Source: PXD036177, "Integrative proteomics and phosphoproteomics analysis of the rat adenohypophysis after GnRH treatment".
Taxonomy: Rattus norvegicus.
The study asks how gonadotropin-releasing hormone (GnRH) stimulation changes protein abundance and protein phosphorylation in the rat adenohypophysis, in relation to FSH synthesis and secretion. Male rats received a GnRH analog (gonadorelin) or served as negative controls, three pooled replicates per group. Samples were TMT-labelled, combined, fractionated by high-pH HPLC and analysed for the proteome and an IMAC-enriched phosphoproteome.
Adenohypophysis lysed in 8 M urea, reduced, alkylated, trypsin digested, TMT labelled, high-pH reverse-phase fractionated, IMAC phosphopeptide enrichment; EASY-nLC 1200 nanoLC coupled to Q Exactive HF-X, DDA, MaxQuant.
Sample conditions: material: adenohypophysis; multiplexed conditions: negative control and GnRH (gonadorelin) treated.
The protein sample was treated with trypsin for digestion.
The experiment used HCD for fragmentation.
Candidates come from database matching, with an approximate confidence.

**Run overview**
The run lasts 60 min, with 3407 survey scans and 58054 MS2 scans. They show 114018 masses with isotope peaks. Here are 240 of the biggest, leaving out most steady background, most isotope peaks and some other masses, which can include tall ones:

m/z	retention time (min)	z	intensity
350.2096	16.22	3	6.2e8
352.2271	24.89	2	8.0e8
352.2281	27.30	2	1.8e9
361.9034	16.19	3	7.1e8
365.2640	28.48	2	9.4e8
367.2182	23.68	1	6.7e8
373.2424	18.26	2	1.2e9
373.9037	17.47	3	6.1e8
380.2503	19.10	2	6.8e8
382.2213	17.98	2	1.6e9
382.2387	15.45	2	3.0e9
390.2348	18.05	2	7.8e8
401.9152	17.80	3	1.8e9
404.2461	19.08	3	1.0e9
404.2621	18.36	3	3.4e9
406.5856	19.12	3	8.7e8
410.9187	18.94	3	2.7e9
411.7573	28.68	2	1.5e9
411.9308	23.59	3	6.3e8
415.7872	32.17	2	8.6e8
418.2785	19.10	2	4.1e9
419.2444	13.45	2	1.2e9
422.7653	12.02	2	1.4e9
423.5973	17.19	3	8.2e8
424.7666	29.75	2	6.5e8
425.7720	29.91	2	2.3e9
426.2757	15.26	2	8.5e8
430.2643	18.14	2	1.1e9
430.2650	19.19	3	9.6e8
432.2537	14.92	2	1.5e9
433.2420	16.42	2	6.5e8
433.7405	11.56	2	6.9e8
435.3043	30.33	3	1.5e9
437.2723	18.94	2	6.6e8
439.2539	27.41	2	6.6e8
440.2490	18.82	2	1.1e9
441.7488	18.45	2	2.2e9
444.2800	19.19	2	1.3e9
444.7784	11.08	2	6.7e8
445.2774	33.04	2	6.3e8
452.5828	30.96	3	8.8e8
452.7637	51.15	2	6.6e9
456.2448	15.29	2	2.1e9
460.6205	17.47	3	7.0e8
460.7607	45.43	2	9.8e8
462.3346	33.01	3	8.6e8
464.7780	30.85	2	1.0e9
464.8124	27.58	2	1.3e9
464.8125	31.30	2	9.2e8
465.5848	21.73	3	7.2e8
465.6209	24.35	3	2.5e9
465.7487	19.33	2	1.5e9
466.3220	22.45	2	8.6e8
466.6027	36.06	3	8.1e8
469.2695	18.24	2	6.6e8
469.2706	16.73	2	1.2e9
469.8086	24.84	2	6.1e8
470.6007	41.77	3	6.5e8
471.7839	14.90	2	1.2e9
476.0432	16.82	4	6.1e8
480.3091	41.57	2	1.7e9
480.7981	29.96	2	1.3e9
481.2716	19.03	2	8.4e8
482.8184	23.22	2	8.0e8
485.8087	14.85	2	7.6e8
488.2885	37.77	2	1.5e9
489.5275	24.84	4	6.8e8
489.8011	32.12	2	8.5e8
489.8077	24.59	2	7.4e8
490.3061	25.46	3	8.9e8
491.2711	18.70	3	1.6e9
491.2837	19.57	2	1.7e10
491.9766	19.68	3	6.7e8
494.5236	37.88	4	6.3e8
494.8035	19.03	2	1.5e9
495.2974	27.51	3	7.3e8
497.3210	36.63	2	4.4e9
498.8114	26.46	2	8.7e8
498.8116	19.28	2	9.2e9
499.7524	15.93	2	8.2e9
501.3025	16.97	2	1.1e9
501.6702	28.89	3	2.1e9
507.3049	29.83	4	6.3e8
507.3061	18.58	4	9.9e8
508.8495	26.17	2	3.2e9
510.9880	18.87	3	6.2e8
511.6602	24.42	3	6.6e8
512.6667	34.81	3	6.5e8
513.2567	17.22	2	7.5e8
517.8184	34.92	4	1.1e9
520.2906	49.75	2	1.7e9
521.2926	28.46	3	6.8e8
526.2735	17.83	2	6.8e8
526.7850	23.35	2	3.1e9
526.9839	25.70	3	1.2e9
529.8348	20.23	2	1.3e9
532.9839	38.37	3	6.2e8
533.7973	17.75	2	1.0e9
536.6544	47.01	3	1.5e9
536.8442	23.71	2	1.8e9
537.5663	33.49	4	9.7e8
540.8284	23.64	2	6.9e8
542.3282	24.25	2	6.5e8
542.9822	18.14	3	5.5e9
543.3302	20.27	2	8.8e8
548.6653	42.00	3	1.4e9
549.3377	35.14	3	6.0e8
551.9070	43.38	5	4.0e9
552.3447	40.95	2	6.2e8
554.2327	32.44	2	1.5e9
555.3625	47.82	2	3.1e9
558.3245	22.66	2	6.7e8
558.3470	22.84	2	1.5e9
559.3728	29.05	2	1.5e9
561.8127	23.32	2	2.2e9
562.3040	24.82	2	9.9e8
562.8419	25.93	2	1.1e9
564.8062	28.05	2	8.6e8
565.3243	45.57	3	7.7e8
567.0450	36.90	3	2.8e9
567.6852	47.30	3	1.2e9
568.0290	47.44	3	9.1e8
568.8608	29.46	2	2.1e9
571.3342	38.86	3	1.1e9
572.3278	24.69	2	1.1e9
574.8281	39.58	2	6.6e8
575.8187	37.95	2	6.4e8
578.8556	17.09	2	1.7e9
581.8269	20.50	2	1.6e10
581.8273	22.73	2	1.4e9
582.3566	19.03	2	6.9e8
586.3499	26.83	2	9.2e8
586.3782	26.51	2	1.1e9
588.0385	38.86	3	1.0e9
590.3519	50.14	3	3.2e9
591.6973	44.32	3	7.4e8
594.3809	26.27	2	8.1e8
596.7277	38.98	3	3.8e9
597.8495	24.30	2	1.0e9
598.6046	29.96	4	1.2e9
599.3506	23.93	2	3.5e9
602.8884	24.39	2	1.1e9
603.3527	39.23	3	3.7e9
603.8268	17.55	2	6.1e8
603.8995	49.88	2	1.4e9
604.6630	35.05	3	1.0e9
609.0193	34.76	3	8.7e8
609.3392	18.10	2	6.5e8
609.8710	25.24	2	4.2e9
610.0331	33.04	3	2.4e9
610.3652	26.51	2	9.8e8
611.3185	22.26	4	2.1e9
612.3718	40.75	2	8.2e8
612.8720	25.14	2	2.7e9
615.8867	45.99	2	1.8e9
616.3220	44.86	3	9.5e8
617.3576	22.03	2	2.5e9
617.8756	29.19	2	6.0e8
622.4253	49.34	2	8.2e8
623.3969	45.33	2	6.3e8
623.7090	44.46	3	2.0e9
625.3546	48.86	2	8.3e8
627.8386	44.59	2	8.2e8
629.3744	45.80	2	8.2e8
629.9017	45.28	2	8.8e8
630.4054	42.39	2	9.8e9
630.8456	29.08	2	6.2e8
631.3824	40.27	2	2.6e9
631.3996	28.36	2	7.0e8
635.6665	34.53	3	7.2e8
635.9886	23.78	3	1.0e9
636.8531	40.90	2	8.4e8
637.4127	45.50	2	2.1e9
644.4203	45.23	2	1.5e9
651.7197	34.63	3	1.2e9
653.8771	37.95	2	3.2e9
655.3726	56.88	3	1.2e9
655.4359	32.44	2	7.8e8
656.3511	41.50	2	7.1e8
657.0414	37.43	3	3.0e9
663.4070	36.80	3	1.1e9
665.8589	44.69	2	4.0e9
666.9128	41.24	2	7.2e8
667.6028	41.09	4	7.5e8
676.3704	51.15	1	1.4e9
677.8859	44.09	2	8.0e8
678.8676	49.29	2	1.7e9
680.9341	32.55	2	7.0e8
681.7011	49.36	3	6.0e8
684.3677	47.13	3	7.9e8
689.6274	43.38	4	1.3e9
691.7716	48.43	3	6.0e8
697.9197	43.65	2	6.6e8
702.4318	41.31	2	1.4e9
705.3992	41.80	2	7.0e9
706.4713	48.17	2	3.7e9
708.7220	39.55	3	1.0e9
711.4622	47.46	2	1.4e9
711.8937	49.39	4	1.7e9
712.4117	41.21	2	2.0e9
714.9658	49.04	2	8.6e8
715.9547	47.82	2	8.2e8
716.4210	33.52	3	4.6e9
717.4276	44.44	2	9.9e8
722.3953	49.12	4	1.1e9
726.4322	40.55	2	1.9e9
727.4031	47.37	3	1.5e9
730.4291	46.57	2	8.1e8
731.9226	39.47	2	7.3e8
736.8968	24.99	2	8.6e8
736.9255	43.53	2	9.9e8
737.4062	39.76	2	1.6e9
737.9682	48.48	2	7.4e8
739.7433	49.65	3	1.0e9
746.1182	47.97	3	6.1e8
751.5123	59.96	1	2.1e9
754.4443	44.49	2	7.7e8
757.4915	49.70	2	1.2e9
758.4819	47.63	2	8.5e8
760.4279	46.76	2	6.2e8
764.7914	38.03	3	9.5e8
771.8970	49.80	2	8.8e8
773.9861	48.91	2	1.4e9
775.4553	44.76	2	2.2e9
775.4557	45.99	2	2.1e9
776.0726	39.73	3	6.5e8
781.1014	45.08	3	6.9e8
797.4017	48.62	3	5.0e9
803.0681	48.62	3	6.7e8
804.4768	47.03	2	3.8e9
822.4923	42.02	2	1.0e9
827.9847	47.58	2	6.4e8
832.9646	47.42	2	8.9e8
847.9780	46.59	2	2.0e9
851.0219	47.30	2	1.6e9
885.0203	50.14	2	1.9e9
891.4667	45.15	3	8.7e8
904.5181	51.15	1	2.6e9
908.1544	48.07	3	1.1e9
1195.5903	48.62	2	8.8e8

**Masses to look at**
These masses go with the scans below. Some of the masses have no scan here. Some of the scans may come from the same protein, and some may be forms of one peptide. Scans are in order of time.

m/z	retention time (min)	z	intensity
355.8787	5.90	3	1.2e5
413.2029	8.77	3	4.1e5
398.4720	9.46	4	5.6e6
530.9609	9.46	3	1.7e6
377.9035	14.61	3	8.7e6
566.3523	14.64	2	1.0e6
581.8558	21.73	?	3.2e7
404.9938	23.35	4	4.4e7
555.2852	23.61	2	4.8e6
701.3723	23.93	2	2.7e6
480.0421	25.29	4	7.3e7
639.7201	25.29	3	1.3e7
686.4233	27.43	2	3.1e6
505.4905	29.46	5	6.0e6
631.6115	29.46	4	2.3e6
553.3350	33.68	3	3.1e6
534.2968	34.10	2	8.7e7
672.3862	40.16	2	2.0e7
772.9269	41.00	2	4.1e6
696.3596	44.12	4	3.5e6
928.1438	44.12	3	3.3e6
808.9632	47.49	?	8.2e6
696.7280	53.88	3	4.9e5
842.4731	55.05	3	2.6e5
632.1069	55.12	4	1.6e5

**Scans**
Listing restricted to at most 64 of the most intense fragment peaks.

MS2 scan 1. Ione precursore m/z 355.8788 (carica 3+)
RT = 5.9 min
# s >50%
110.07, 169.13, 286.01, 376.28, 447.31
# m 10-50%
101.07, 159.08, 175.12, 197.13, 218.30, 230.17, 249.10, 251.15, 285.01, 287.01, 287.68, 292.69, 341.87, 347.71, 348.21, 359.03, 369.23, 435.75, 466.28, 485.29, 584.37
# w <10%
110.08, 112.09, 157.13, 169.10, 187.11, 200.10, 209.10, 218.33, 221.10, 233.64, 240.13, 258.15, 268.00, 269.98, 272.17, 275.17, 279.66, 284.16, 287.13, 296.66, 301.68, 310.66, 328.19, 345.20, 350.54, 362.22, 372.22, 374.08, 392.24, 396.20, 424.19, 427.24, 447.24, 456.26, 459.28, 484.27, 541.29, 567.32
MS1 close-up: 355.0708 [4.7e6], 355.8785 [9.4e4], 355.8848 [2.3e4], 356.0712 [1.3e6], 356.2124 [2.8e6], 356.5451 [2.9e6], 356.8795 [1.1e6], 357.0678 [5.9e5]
Fragment matches: none
Peptide candidates: unidentified

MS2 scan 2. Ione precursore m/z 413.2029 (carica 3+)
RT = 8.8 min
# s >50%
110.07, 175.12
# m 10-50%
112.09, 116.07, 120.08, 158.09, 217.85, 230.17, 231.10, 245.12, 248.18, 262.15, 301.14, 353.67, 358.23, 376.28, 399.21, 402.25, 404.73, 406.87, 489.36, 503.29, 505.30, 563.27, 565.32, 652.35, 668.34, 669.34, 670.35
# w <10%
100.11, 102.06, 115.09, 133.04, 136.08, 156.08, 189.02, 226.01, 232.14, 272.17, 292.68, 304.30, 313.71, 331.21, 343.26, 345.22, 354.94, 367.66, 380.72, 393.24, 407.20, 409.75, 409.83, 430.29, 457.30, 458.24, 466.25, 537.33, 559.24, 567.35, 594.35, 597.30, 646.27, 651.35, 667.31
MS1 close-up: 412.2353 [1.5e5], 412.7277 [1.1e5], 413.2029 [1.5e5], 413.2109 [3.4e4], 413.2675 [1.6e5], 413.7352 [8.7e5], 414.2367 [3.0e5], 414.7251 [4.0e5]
Fragment matches: 175.12 is y1 | 399.21 is y3 | 559.24 is y4 | 646.27 is y5 | 358.23 is b1 | 505.30 is b2 | 158.09 is y1-NH3 | 407.20 is p-H2O^3 | 110.07 is imm H | 112.09 is imm R-NH3 | 120.08 is imm F | 133.04 is imm C(cam) | 230.17 is tag ion
Peptide candidates:
  (+229.16)-QFSSC(+57.02)SHR (confidence 95%)
From: non-specific serine/threonine protein kinase (Mast4, A0ABK0M1X8)

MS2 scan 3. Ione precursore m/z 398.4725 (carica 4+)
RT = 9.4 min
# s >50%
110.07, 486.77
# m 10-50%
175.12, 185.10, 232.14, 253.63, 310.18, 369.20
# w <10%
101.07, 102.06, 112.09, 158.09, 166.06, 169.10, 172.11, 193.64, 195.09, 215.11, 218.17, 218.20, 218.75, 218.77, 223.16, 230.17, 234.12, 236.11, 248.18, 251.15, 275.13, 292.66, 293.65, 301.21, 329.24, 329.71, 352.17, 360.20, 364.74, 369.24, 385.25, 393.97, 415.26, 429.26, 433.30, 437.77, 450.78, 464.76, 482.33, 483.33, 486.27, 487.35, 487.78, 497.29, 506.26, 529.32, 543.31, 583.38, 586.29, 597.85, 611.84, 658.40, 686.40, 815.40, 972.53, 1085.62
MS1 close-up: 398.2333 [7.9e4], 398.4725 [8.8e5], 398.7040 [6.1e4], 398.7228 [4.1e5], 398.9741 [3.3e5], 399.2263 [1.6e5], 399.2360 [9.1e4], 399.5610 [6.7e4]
Fragment matches: 175.12 is y1 | 232.14 is y2 | 369.20 is y3 | 185.10 is y3^2 | 506.26 is y4 | 253.63 is y4^2 | 310.18 is y5^2 | 193.64 is b1^2 | 364.74 is b4^2 | 429.26 is b5^2 | 972.53 is b6 | 486.77 is b6^2 | 1085.62 is b7 | 543.31 is b7^2 | 611.84 is b8^2 | 158.09 is y1-NH3 | 215.11 is y2-NH3 | 352.17 is y3-NH3 | 482.33 is b2-NH3 | 583.38 is b3-NH3 | 393.97 is p-H2O^4 | 195.09 is int(HG) | 223.16 is int(LH-CO) | 251.15 is int(LH) | 275.13 is int(HH) | 101.07 is imm Q | 102.06 is imm E | 110.07 is imm H | 112.09 is imm R-NH3 | 230.17 is tag ion
Peptide candidates:
  (+229.16)-RLTQEDLHHGR (confidence 99%)
From: Sodium/hydrogen exchanger 8 (Slc9a8, Q4L208)

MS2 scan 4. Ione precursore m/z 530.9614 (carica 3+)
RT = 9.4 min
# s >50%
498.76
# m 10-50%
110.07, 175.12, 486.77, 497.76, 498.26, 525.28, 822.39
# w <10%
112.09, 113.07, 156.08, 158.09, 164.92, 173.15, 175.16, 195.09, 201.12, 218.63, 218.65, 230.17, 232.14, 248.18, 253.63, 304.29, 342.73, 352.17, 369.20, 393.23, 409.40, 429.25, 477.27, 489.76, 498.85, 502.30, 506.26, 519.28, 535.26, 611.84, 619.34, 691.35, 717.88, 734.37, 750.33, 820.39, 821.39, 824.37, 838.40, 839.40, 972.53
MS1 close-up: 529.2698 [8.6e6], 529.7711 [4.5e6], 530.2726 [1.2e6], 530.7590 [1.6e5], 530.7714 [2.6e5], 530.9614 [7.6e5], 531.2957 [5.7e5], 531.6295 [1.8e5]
Same neutral mass as scan 3, in a different charge state and at about the same time. Shared peaks include that scan's b6, b6^2, b8^2, y1, y2, y3, y4 and y4^2.
Fragment matches: 175.12 is y1 | 232.14 is y2 | 369.20 is y3 | 506.26 is y4 | 253.63 is y4^2 | 619.34 is y5 | 734.37 is y6 | 429.25 is b5^2 | 972.53 is b6 | 486.77 is b6^2 | 611.84 is b8^2 | 158.09 is y1-NH3 | 352.17 is y3-NH3 | 525.28 is p-NH3^3 | 110.07 is imm H | 112.09 is imm R-NH3 | 230.17 is tag ion
Peptide candidates:
  (+229.16)-RLTQEDLHHGR (confidence 99%)
From: Sodium/hydrogen exchanger 8 (Slc9a8, Q4L208)

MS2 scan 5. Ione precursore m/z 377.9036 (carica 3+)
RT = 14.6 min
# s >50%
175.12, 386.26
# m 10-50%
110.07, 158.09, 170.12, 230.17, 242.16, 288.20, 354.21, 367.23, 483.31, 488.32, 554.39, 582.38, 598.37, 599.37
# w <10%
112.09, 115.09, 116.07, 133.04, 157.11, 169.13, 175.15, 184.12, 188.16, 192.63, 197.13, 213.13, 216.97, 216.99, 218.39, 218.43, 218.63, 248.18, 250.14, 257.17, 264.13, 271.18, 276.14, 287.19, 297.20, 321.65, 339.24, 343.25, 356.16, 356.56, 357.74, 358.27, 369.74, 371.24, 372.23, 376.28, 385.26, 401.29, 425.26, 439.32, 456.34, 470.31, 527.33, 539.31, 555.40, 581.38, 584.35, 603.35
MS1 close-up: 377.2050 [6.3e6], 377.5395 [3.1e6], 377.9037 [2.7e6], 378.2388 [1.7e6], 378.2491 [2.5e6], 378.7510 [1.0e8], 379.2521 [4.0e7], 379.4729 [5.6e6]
Fragment matches: 175.12 is y1 | 288.20 is y2 | 425.26 is y3 | 213.13 is y3^2 | 539.31 is y4 | 343.25 is b1 | 456.34 is b2 | 297.20 is b3^2 | 157.11 is y1-H2O | 158.09 is y1-NH3 | 271.18 is y2-NH3 | 372.23 is p-NH3^3 | 110.07 is imm H | 112.09 is imm R-NH3 | 230.17 is tag ion
Peptide candidates:
  (+229.16)-LLHNHLR (confidence 99%)
From: CLIP-associating protein 2 (Clasp2, Q99JD4)

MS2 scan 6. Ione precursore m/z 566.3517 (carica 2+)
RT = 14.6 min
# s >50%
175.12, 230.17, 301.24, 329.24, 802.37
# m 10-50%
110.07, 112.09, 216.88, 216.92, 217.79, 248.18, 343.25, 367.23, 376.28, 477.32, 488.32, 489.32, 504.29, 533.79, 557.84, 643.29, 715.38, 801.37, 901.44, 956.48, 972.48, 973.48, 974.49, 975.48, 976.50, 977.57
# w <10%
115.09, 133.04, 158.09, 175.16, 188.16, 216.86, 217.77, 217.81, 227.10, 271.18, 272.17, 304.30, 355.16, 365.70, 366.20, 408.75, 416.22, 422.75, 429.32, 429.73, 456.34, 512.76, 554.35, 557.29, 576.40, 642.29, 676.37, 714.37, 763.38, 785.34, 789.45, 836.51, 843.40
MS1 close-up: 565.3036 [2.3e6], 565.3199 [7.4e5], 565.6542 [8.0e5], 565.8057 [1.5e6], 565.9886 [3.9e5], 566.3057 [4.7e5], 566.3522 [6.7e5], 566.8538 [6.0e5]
The same neutral mass as scan 5, in a different charge state and at about the same time. Recurring here: scan 5's b1, b2 and y1.
Fragment matches: 175.12 is y1 | 676.37 is y5 | 789.45 is y6 | 343.25 is b1 | 456.34 is b2 | 422.75 is b5^2 | 158.09 is y1-NH3 | 271.18 is y2-NH3 | 110.07 is imm H | 112.09 is imm R-NH3 | 230.17 is tag ion
Peptide candidates:
  (+229.16)-LLHNHLR (confidence 95%)
From: CLIP-associating protein 2 (Clasp2, Q99JD4)

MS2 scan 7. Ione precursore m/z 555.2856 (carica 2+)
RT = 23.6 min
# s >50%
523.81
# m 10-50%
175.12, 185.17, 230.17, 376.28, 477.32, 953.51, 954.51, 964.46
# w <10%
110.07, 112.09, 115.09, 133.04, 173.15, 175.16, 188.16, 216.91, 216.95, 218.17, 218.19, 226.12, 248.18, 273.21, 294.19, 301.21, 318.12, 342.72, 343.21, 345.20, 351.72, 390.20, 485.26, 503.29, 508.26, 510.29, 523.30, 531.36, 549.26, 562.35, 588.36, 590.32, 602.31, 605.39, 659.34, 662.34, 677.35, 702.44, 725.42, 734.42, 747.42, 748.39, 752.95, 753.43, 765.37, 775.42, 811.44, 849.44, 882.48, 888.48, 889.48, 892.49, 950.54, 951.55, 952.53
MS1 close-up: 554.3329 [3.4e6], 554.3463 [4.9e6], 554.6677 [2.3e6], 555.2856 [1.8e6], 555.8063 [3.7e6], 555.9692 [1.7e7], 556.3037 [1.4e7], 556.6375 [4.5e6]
Fragment matches: 175.12 is y1 | 602.31 is y5 | 765.37 is y6 | 345.20 is b1 | 508.26 is b2 | 662.34 is b4 | 775.42 is b5 | 318.12 is y2-NH3 | 112.09 is imm R-NH3 | 133.04 is imm C(cam) | 230.17 is tag ion
Peptide candidates:
  (+229.16)-DYPGLC(+57.02)R (confidence 90%)
From: non-specific serine/threonine protein kinase (Mast4, A0ABK0M1X8)
Likely co-fragmented peptide: (+229.16)-C(+57.02)LSSATDPQTK(+229.16) [z=3] - 376.28 is y1 | 477.32 is y2 | 503.29 is b2 | 590.32 is b3 | 677.35 is b4 | 702.44 is y4 | 748.39 is b5 | 849.44 is b6 | 964.46 is b7

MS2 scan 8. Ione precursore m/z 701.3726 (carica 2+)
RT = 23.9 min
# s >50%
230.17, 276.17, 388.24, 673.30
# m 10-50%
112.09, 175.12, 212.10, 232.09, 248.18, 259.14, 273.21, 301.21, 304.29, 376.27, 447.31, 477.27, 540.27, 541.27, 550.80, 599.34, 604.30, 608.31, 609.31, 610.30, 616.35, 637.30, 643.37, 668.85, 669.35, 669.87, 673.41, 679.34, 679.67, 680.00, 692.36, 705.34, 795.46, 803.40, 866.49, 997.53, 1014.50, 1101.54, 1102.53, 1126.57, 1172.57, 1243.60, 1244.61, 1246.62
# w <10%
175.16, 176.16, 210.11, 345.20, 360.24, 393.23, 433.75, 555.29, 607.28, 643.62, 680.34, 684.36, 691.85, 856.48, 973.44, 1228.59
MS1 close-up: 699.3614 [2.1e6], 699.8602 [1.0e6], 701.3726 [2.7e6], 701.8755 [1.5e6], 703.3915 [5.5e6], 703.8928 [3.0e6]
Fragment matches: 175.12 is y1 | 276.17 is y2 | 607.28 is y5 | 803.40 is y7 | 1014.50 is y9 | 1101.54 is y10 | 301.21 is b1 | 388.24 is b2 | 599.34 is b4 | 795.46 is b6 | 866.49 is b7 | 997.53 is b8 | 1126.57 is b9 | 259.14 is y2-NH3 | 273.21 is a1 | 360.24 is a2 | 692.36 is p-H2O^2 | 610.30 is int(PNPVAM) | 112.09 is imm R-NH3 | 230.17 is tag ion
Peptide candidates:
  (+229.16)-ASPNPVAMETR (confidence 99%)
From: Sin3A associated protein 130 (Sap130, A0ABK0MAF5)

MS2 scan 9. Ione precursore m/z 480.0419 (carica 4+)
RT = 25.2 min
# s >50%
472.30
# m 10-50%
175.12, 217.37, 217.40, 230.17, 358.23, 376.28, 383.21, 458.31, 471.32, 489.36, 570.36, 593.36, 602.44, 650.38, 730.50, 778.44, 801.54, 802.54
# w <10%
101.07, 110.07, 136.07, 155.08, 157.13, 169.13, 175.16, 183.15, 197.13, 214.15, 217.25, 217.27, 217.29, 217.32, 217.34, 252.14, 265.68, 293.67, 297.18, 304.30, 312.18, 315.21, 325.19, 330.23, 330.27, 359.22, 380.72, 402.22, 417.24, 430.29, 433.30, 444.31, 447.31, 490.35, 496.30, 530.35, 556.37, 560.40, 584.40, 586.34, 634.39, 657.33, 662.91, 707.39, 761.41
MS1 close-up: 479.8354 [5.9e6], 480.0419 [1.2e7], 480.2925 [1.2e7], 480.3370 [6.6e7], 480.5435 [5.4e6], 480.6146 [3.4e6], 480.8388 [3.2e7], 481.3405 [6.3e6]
Fragment matches: 175.12 is y1 | 312.18 is y2 | 383.21 is y3 | 496.30 is y4 | 593.36 is y5 | 297.18 is y5^2 | 650.38 is y6 | 778.44 is y7 | 359.22 is b1 | 472.30 is b2 | 586.34 is b3 | 570.36 is b6^2 | 634.39 is b7^2 | 662.91 is b8^2 | 761.41 is y7-NH3 | 325.19 is int(PVQ) | 101.07 is imm Q | 110.07 is imm H | 230.17 is tag ion
Peptide candidates:
  (+229.16)-ELNK(+229.16)PVQGPLAHR (confidence 99%)
From: von Willebrand factor A domain-containing protein 5A (Vwa5a, Q75WE7)

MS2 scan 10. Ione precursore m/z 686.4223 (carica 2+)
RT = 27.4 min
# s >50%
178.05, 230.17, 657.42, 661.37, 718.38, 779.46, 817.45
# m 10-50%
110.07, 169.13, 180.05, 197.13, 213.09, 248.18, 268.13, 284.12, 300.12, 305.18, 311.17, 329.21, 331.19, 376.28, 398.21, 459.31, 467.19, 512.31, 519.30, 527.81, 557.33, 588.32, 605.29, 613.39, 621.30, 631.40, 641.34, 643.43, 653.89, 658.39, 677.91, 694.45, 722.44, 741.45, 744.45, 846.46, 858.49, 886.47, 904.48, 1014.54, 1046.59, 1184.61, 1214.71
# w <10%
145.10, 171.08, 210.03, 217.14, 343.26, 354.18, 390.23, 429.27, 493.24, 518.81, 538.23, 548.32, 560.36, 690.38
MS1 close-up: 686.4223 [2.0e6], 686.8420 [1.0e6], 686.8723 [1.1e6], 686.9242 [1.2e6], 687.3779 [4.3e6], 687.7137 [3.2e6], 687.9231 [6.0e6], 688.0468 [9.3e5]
Fragment matches: 376.28 is y1 | 631.40 is y4 | 613.39 is b4 | 741.45 is b5 | 459.31 is y2-H2O | 677.91 is p-NH3^2 | 230.17 is tag ion
Peptide candidates:
  (+229.16)-VGNLQPGTK(+229.16) (confidence 30%)
  something unlisted (confidence 70%)
From: von Willebrand factor A domain-containing protein 5A (Vwa5a, Q75WE7), if the peptide is right

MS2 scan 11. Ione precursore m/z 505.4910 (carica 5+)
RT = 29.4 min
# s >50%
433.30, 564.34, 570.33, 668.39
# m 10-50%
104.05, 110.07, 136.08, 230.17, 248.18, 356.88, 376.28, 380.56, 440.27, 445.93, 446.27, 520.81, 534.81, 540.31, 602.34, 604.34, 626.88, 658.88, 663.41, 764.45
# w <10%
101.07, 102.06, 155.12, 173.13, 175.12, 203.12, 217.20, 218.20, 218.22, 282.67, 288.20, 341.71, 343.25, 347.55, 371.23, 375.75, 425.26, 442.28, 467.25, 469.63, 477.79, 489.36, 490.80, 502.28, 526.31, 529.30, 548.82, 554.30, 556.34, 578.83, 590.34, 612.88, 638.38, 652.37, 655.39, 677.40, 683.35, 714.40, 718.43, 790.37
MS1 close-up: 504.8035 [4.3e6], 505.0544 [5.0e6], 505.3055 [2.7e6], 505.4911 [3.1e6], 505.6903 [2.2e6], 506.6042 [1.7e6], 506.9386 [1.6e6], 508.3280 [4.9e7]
Fragment matches: 175.12 is y1 | 288.20 is y2 | 425.26 is y3 | 554.30 is y4 | 683.35 is y5 | 520.81 is y6^2 | 602.34 is y7^2 | 658.88 is y8^2 | 375.75 is b2^2 | 440.27 is b3^2 | 540.31 is b5^2 | 604.34 is b6^2 | 714.40 is y9-NH3^2 | 652.37 is b7-NH3^2 | 101.07 is imm Q | 102.06 is imm E | 110.07 is imm H | 136.08 is imm Y | 230.17 is tag ion
Peptide candidates:
  (+229.16)-YK(+229.16)EEAQLYK(+229.16)EEHLR (confidence 99%)
From: Exocyst complex component 3 (Exoc3, Q62825)

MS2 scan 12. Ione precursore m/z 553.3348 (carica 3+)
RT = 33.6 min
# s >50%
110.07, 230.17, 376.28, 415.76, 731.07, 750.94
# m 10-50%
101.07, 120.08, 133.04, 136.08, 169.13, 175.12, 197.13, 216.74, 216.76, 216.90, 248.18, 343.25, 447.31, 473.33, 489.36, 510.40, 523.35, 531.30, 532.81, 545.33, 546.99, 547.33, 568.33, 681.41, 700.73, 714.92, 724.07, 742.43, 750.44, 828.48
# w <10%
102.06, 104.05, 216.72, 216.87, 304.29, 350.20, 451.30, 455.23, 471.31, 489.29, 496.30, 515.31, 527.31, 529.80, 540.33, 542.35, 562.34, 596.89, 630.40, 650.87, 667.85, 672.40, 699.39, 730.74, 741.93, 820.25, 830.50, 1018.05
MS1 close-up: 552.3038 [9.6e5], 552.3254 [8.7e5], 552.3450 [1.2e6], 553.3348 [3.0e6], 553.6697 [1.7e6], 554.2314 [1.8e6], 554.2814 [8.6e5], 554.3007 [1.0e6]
Fragment matches: 376.28 is y1 | 523.35 is y2 | 681.41 is y4 | 828.48 is y5 | 415.76 is b3^2 | 489.29 is b4^2 | 532.81 is b5^2 | 568.33 is b6^2 | 547.33 is p-H2O^3 | 101.07 is imm Q | 120.08 is imm F | 230.17 is tag ion
Peptide candidates:
  (+229.16)-K(+229.16)QDFSAFK(+229.16) (confidence 99%)
From: Metal transporter CNNM2 (Cnnm2, Q5U2P1)

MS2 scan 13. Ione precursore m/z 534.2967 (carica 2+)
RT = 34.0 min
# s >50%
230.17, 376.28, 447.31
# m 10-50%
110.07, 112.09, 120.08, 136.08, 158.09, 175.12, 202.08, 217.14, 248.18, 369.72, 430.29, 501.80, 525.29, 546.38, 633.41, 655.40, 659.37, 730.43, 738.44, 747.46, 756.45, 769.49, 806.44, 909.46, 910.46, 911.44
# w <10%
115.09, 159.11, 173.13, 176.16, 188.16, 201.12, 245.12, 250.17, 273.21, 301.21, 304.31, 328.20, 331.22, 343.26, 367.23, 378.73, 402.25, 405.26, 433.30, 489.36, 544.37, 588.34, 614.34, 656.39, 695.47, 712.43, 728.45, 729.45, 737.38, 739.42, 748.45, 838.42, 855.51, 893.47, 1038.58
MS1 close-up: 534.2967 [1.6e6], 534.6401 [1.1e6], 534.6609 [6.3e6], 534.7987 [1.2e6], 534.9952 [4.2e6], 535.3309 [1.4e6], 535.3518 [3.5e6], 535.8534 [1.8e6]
Fragment matches: 175.12 is y1 | 737.38 is y6 | 331.22 is b1 | 402.25 is b2 | 588.34 is b3 | 659.37 is b4 | 806.44 is b5 | 893.47 is b6 | 158.09 is y1-NH3 | 245.12 is y2-NH3 | 525.29 is p-H2O^2 | 112.09 is imm R-NH3 | 120.08 is imm F | 230.17 is tag ion
Peptide candidates:
  (+229.16)-TAWAFSR (confidence 98%)
From: Lactoylglutathione lyase (Glo1, Q6P7Q4)
Likely co-fragmented peptide: (+229.16)-LSPQTVNSVAK(+229.16) [z=3] - 376.28 is y1 | 430.29 is b2 | 447.31 is y2 | 546.38 is y3 | 633.41 is y4 | 655.40 is b4 | 747.46 is y5 | 756.45 is b5 | 855.51 is b6

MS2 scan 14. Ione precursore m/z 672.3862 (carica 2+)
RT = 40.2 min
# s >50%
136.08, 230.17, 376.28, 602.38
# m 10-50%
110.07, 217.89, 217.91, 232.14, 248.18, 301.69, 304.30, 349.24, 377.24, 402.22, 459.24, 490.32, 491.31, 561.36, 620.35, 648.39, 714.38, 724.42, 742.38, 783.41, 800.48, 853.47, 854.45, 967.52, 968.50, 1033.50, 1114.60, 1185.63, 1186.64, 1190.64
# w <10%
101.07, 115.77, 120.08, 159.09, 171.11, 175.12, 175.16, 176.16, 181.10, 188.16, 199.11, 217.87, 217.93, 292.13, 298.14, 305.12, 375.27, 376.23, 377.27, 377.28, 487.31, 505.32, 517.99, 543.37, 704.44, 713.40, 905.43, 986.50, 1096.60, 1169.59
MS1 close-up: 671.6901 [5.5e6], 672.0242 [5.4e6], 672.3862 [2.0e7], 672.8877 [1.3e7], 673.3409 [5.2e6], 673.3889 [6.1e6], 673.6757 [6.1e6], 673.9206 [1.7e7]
Fragment matches: 376.28 is y1 | 491.31 is y2 | 620.35 is y3 | 783.41 is y4 | 854.45 is y5 | 967.52 is y6 | 377.24 is b1 | 490.32 is b2 | 561.36 is b3 | 724.42 is b4 | 853.47 is b5 | 968.50 is b6 | 349.24 is a1 | 120.08 is imm F | 136.08 is imm Y | 230.17 is tag ion
Peptide candidates:
  (+229.16)-FLAYEDK(+229.16) (confidence 99%)
From: Lactoylglutathione lyase (Glo1, Q6P7Q4)

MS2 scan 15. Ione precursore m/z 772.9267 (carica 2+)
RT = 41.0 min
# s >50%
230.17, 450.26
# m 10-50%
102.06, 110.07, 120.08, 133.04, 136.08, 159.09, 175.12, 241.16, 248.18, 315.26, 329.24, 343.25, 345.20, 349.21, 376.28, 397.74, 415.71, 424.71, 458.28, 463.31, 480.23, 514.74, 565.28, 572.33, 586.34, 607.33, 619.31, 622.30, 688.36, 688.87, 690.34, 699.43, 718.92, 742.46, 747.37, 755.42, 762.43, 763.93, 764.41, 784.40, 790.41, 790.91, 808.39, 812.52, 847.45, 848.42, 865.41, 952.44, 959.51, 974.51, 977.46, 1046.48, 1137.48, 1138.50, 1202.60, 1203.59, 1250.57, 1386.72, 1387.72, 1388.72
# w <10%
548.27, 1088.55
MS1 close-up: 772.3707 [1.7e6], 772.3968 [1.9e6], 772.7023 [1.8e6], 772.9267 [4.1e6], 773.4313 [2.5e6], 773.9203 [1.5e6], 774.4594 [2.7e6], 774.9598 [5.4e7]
Fragment matches: 175.12 is y1 | 548.27 is y4 | 959.51 is y8 | 1088.55 is y9 | 1202.60 is y10 | 343.25 is b1 | 586.34 is b3 | 699.43 is b4 | 812.52 is b5 | 315.26 is a1 | 764.41 is p-NH3^2 | 102.06 is imm E | 230.17 is tag ion
Peptide candidates:
  (+229.16)-INELIQGNMQR (confidence 99%)
From: Sin3A associated protein 130 (Sap130, A0ABK0MAF5)

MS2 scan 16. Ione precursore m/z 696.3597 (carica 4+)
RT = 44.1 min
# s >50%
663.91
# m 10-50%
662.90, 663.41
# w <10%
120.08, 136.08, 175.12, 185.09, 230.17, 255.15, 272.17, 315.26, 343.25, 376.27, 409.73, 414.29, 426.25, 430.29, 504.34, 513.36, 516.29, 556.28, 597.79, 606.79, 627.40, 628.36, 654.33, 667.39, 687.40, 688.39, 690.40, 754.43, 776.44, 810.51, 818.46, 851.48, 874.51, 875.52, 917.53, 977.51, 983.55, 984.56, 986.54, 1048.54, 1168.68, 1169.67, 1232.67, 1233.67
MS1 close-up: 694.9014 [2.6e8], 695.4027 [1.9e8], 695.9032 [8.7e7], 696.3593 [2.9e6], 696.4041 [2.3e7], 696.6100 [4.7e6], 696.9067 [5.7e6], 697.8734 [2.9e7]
Fragment matches: 376.27 is y1 | 504.34 is y2 | 667.39 is y3 | 754.43 is y4 | 851.48 is y5 | 426.25 is y5^2 | 556.28 is b8^2 | 606.79 is b9^2 | 597.79 is b9-H2O^2 | 654.33 is b10-H2O^2 | 120.08 is imm F | 136.08 is imm Y | 230.17 is tag ion
Peptide candidates:
  (+229.16)-NHFPGEAETLYNSLEPSYQK(+229.16) (confidence 90%)
From: CLIP-associating protein 2 (Clasp2, Q99JD4)

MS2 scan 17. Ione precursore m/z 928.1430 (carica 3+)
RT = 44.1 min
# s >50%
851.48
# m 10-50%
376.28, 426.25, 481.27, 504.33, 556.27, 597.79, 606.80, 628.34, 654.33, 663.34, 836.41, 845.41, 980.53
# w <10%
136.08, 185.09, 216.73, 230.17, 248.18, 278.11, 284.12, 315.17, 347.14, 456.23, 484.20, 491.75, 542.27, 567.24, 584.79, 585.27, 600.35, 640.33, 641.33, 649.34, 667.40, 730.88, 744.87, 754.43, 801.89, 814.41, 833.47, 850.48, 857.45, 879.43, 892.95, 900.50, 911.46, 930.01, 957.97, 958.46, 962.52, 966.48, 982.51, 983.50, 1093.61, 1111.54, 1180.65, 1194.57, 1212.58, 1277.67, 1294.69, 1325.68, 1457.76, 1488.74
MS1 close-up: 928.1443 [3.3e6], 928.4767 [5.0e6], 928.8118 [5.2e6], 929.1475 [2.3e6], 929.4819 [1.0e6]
The same neutral mass as scan 16, at another charge and at about the same time. The peaks in common include scan 16's b8^2, b9^2, y1, y2, y3, y4, y5 and y5^2.
Fragment matches: 376.28 is y1 | 504.33 is y2 | 667.40 is y3 | 754.43 is y4 | 851.48 is y5 | 426.25 is y5^2 | 980.53 is y6 | 1093.61 is y7 | 1180.65 is y8 | 1294.69 is y9 | 1457.76 is y10 | 481.27 is b2 | 628.34 is b3 | 911.46 is b6 | 456.23 is b6^2 | 491.75 is b7^2 | 1111.54 is b8 | 556.27 is b8^2 | 1212.58 is b9 | 606.80 is b9^2 | 1325.68 is b10 | 663.34 is b10^2 | 1488.74 is b11 | 744.87 is b11^2 | 801.89 is b12^2 | 845.41 is b13^2 | 966.48 is b15^2 | 833.47 is y5-H2O | 962.52 is y6-H2O | 1277.67 is y9-NH3 | 1194.57 is b9-H2O | 597.79 is b9-H2O^2 | 654.33 is b10-H2O^2 | 836.41 is b13-H2O^2 | 892.95 is b14-H2O^2 | 957.97 is b15-NH3^2 | 600.35 is a3 | 185.09 is int(PS) | 278.11 is int(YN) | 284.12 is int(PGE) | 315.17 is int(NSL) | 484.20 is int(PGEAE) | 136.08 is imm Y | 230.17 is tag ion
Peptide candidates:
  (+229.16)-NHFPGEAETLYNSLEPSYQK(+229.16) (confidence 99%)
From: CLIP-associating protein 2 (Clasp2, Q99JD4)

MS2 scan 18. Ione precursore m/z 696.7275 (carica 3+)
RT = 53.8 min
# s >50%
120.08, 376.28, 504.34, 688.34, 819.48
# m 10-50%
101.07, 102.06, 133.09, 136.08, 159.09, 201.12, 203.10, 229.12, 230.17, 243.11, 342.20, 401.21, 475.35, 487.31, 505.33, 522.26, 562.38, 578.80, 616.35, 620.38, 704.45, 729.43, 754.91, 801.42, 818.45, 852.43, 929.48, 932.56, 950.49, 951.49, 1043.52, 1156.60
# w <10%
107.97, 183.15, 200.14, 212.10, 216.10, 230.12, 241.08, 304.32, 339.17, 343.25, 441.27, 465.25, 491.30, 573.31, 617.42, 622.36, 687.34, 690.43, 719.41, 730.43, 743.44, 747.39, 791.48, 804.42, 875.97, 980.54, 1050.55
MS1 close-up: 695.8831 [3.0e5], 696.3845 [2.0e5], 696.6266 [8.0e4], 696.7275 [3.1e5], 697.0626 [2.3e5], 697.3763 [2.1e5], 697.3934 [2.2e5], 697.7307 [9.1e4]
Fragment matches: 376.28 is y1 | 504.34 is y2 | 617.42 is y3 | 704.45 is y4 | 819.48 is y5 | 932.56 is y6 | 573.31 is b3 | 688.34 is b4 | 801.42 is b5 | 929.48 is b6 | 1043.52 is b7 | 1156.60 is b8 | 487.31 is y2-NH3 | 201.12 is int(SL) | 229.12 is int(DI) | 243.11 is int(QN) | 342.20 is int(IDL) | 101.07 is imm Q | 230.17 is tag ion
Peptide candidates:
  (+229.16)-DDIDLQNLIDSLQK(+229.16) (confidence 99%)
From: Tetraspanin (Tspan14, D4A0Z1)

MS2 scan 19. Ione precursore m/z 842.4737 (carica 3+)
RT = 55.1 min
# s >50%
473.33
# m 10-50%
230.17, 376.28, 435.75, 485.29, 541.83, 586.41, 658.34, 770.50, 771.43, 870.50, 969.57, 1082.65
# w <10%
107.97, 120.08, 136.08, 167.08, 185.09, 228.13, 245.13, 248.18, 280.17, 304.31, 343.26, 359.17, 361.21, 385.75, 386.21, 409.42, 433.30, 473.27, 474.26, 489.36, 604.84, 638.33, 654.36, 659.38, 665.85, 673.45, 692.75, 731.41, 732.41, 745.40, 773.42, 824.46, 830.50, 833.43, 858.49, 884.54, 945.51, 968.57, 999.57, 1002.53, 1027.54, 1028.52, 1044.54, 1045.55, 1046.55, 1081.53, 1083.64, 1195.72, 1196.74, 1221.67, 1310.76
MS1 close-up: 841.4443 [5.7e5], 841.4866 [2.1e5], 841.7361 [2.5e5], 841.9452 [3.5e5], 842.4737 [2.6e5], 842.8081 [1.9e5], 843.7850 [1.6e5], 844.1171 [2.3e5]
Fragment matches: 376.28 is y1 | 473.33 is y2 | 586.41 is y3 | 673.45 is y4 | 770.50 is y5 | 385.75 is y5^2 | 884.54 is y6 | 999.57 is y7 | 665.85 is y10^2 | 361.21 is b1 | 658.34 is b4 | 771.43 is b5 | 870.50 is b6 | 969.57 is b7 | 1082.65 is b8 | 1195.72 is b9 | 1310.76 is b10 | 167.08 is int(PS-H2O) | 185.09 is int(PS) | 230.17 is tag ion
Peptide candidates:
  (+229.16)-MPAEIVVLLDSEDNPSLPK(+229.16) (confidence 99%)
From: Spindlin interactor and repressor of chromatin binding (Spindoc, A0A0G2KB48)

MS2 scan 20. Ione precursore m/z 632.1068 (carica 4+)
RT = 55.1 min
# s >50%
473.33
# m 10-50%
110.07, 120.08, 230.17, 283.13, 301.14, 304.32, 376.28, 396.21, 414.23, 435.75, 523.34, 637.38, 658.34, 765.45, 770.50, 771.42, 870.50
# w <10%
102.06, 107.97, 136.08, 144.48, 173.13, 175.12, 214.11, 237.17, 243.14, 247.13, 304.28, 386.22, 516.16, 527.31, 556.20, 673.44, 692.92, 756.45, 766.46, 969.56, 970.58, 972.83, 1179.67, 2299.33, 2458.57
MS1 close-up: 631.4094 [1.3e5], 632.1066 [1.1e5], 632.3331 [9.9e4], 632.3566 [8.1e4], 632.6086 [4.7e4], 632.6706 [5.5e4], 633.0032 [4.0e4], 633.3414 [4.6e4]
Same neutral mass as scan 19, at another charge and at about the same time. The peaks in common include that scan's b4, b5, b6, b7, y1, y2, y4 and y5.
Fragment matches: 376.28 is y1 | 473.33 is y2 | 237.17 is y2^2 | 673.44 is y4 | 770.50 is y5 | 658.34 is b4 | 771.42 is b5 | 870.50 is b6 | 969.56 is b7 | 243.14 is int(EI) | 102.06 is imm E | 230.17 is tag ion
Peptide candidates:
  (+229.16)-MPAEIVVLLDSEDNPSLPK(+229.16) (confidence 90%)
From: Spindlin interactor and repressor of chromatin binding (Spindoc, A0A0G2KB48)

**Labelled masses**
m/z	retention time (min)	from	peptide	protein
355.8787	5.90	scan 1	not assigned	-
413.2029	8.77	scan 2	(+229.16)-QFSSC(+57.02)SHR	Mast4
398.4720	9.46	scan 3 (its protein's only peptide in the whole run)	(+229.16)-RLTQEDLHHGR	Slc9a8 (rests on one peptide)
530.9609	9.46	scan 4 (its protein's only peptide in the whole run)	(+229.16)-RLTQEDLHHGR	Slc9a8 (rests on one peptide)
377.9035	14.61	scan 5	(+229.16)-LLHNHLR	Clasp2
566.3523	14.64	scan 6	(+229.16)-LLHNHLR	Clasp2
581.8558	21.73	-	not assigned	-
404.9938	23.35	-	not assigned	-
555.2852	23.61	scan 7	(+229.16)-DYPGLC(+57.02)R	Mast4
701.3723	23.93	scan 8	(+229.16)-ASPNPVAMETR	Sap130
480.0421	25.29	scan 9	(+229.16)-ELNK(+229.16)PVQGPLAHR	Vwa5a
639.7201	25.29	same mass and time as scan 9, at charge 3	(+229.16)-ELNK(+229.16)PVQGPLAHR	Vwa5a
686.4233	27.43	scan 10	(+229.16)-VGNLQPGTK(+229.16) (only a guess)	Vwa5a, if the peptide is right
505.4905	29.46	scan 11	(+229.16)-YK(+229.16)EEAQLYK(+229.16)EEHLR	Exoc3
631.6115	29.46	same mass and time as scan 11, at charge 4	(+229.16)-YK(+229.16)EEAQLYK(+229.16)EEHLR	Exoc3
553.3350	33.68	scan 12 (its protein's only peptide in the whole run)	(+229.16)-K(+229.16)QDFSAFK(+229.16)	Cnnm2 (rests on one peptide)
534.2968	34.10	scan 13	(+229.16)-TAWAFSR	Glo1
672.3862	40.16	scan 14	(+229.16)-FLAYEDK(+229.16)	Glo1
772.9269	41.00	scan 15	(+229.16)-INELIQGNMQR	Sap130
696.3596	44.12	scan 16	(+229.16)-NHFPGEAETLYNSLEPSYQK(+229.16)	Clasp2
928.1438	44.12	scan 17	(+229.16)-NHFPGEAETLYNSLEPSYQK(+229.16)	Clasp2
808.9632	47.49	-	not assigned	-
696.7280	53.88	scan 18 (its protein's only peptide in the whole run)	(+229.16)-DDIDLQNLIDSLQK(+229.16)	Tspan14 (rests on one peptide)
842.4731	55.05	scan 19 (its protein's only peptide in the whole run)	(+229.16)-MPAEIVVLLDSEDNPSLPK(+229.16)	Spindoc (rests on one peptide)
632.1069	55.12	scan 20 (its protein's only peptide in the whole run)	(+229.16)-MPAEIVVLLDSEDNPSLPK(+229.16)	Spindoc (rests on one peptide)

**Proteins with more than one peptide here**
- Scans 2 and 7: 2 peptides of non-specific serine/threonine protein kinase (Mast4, A0ABK0M1X8). These scans cover residues 935-942 and 2380-2386 of its 2654 residues.
- Scans 5, 6, 16 and 17: 2 peptides of CLIP-associating protein 2 (Clasp2, Q99JD4). These scans cover residues 289-308 and 866-872 of its 1286 residues.
- Scans 8 and 15: 2 peptides of Sin3A associated protein 130 (Sap130, A0ABK0MAF5). These scans cover residues 452-462 and 1014-1024 of its 1071 residues.
- Scans 13 and 14: 2 peptides of Lactoylglutathione lyase (Glo1, Q6P7Q4). These scans cover residues 72-78 and 89-95 of its 184 residues.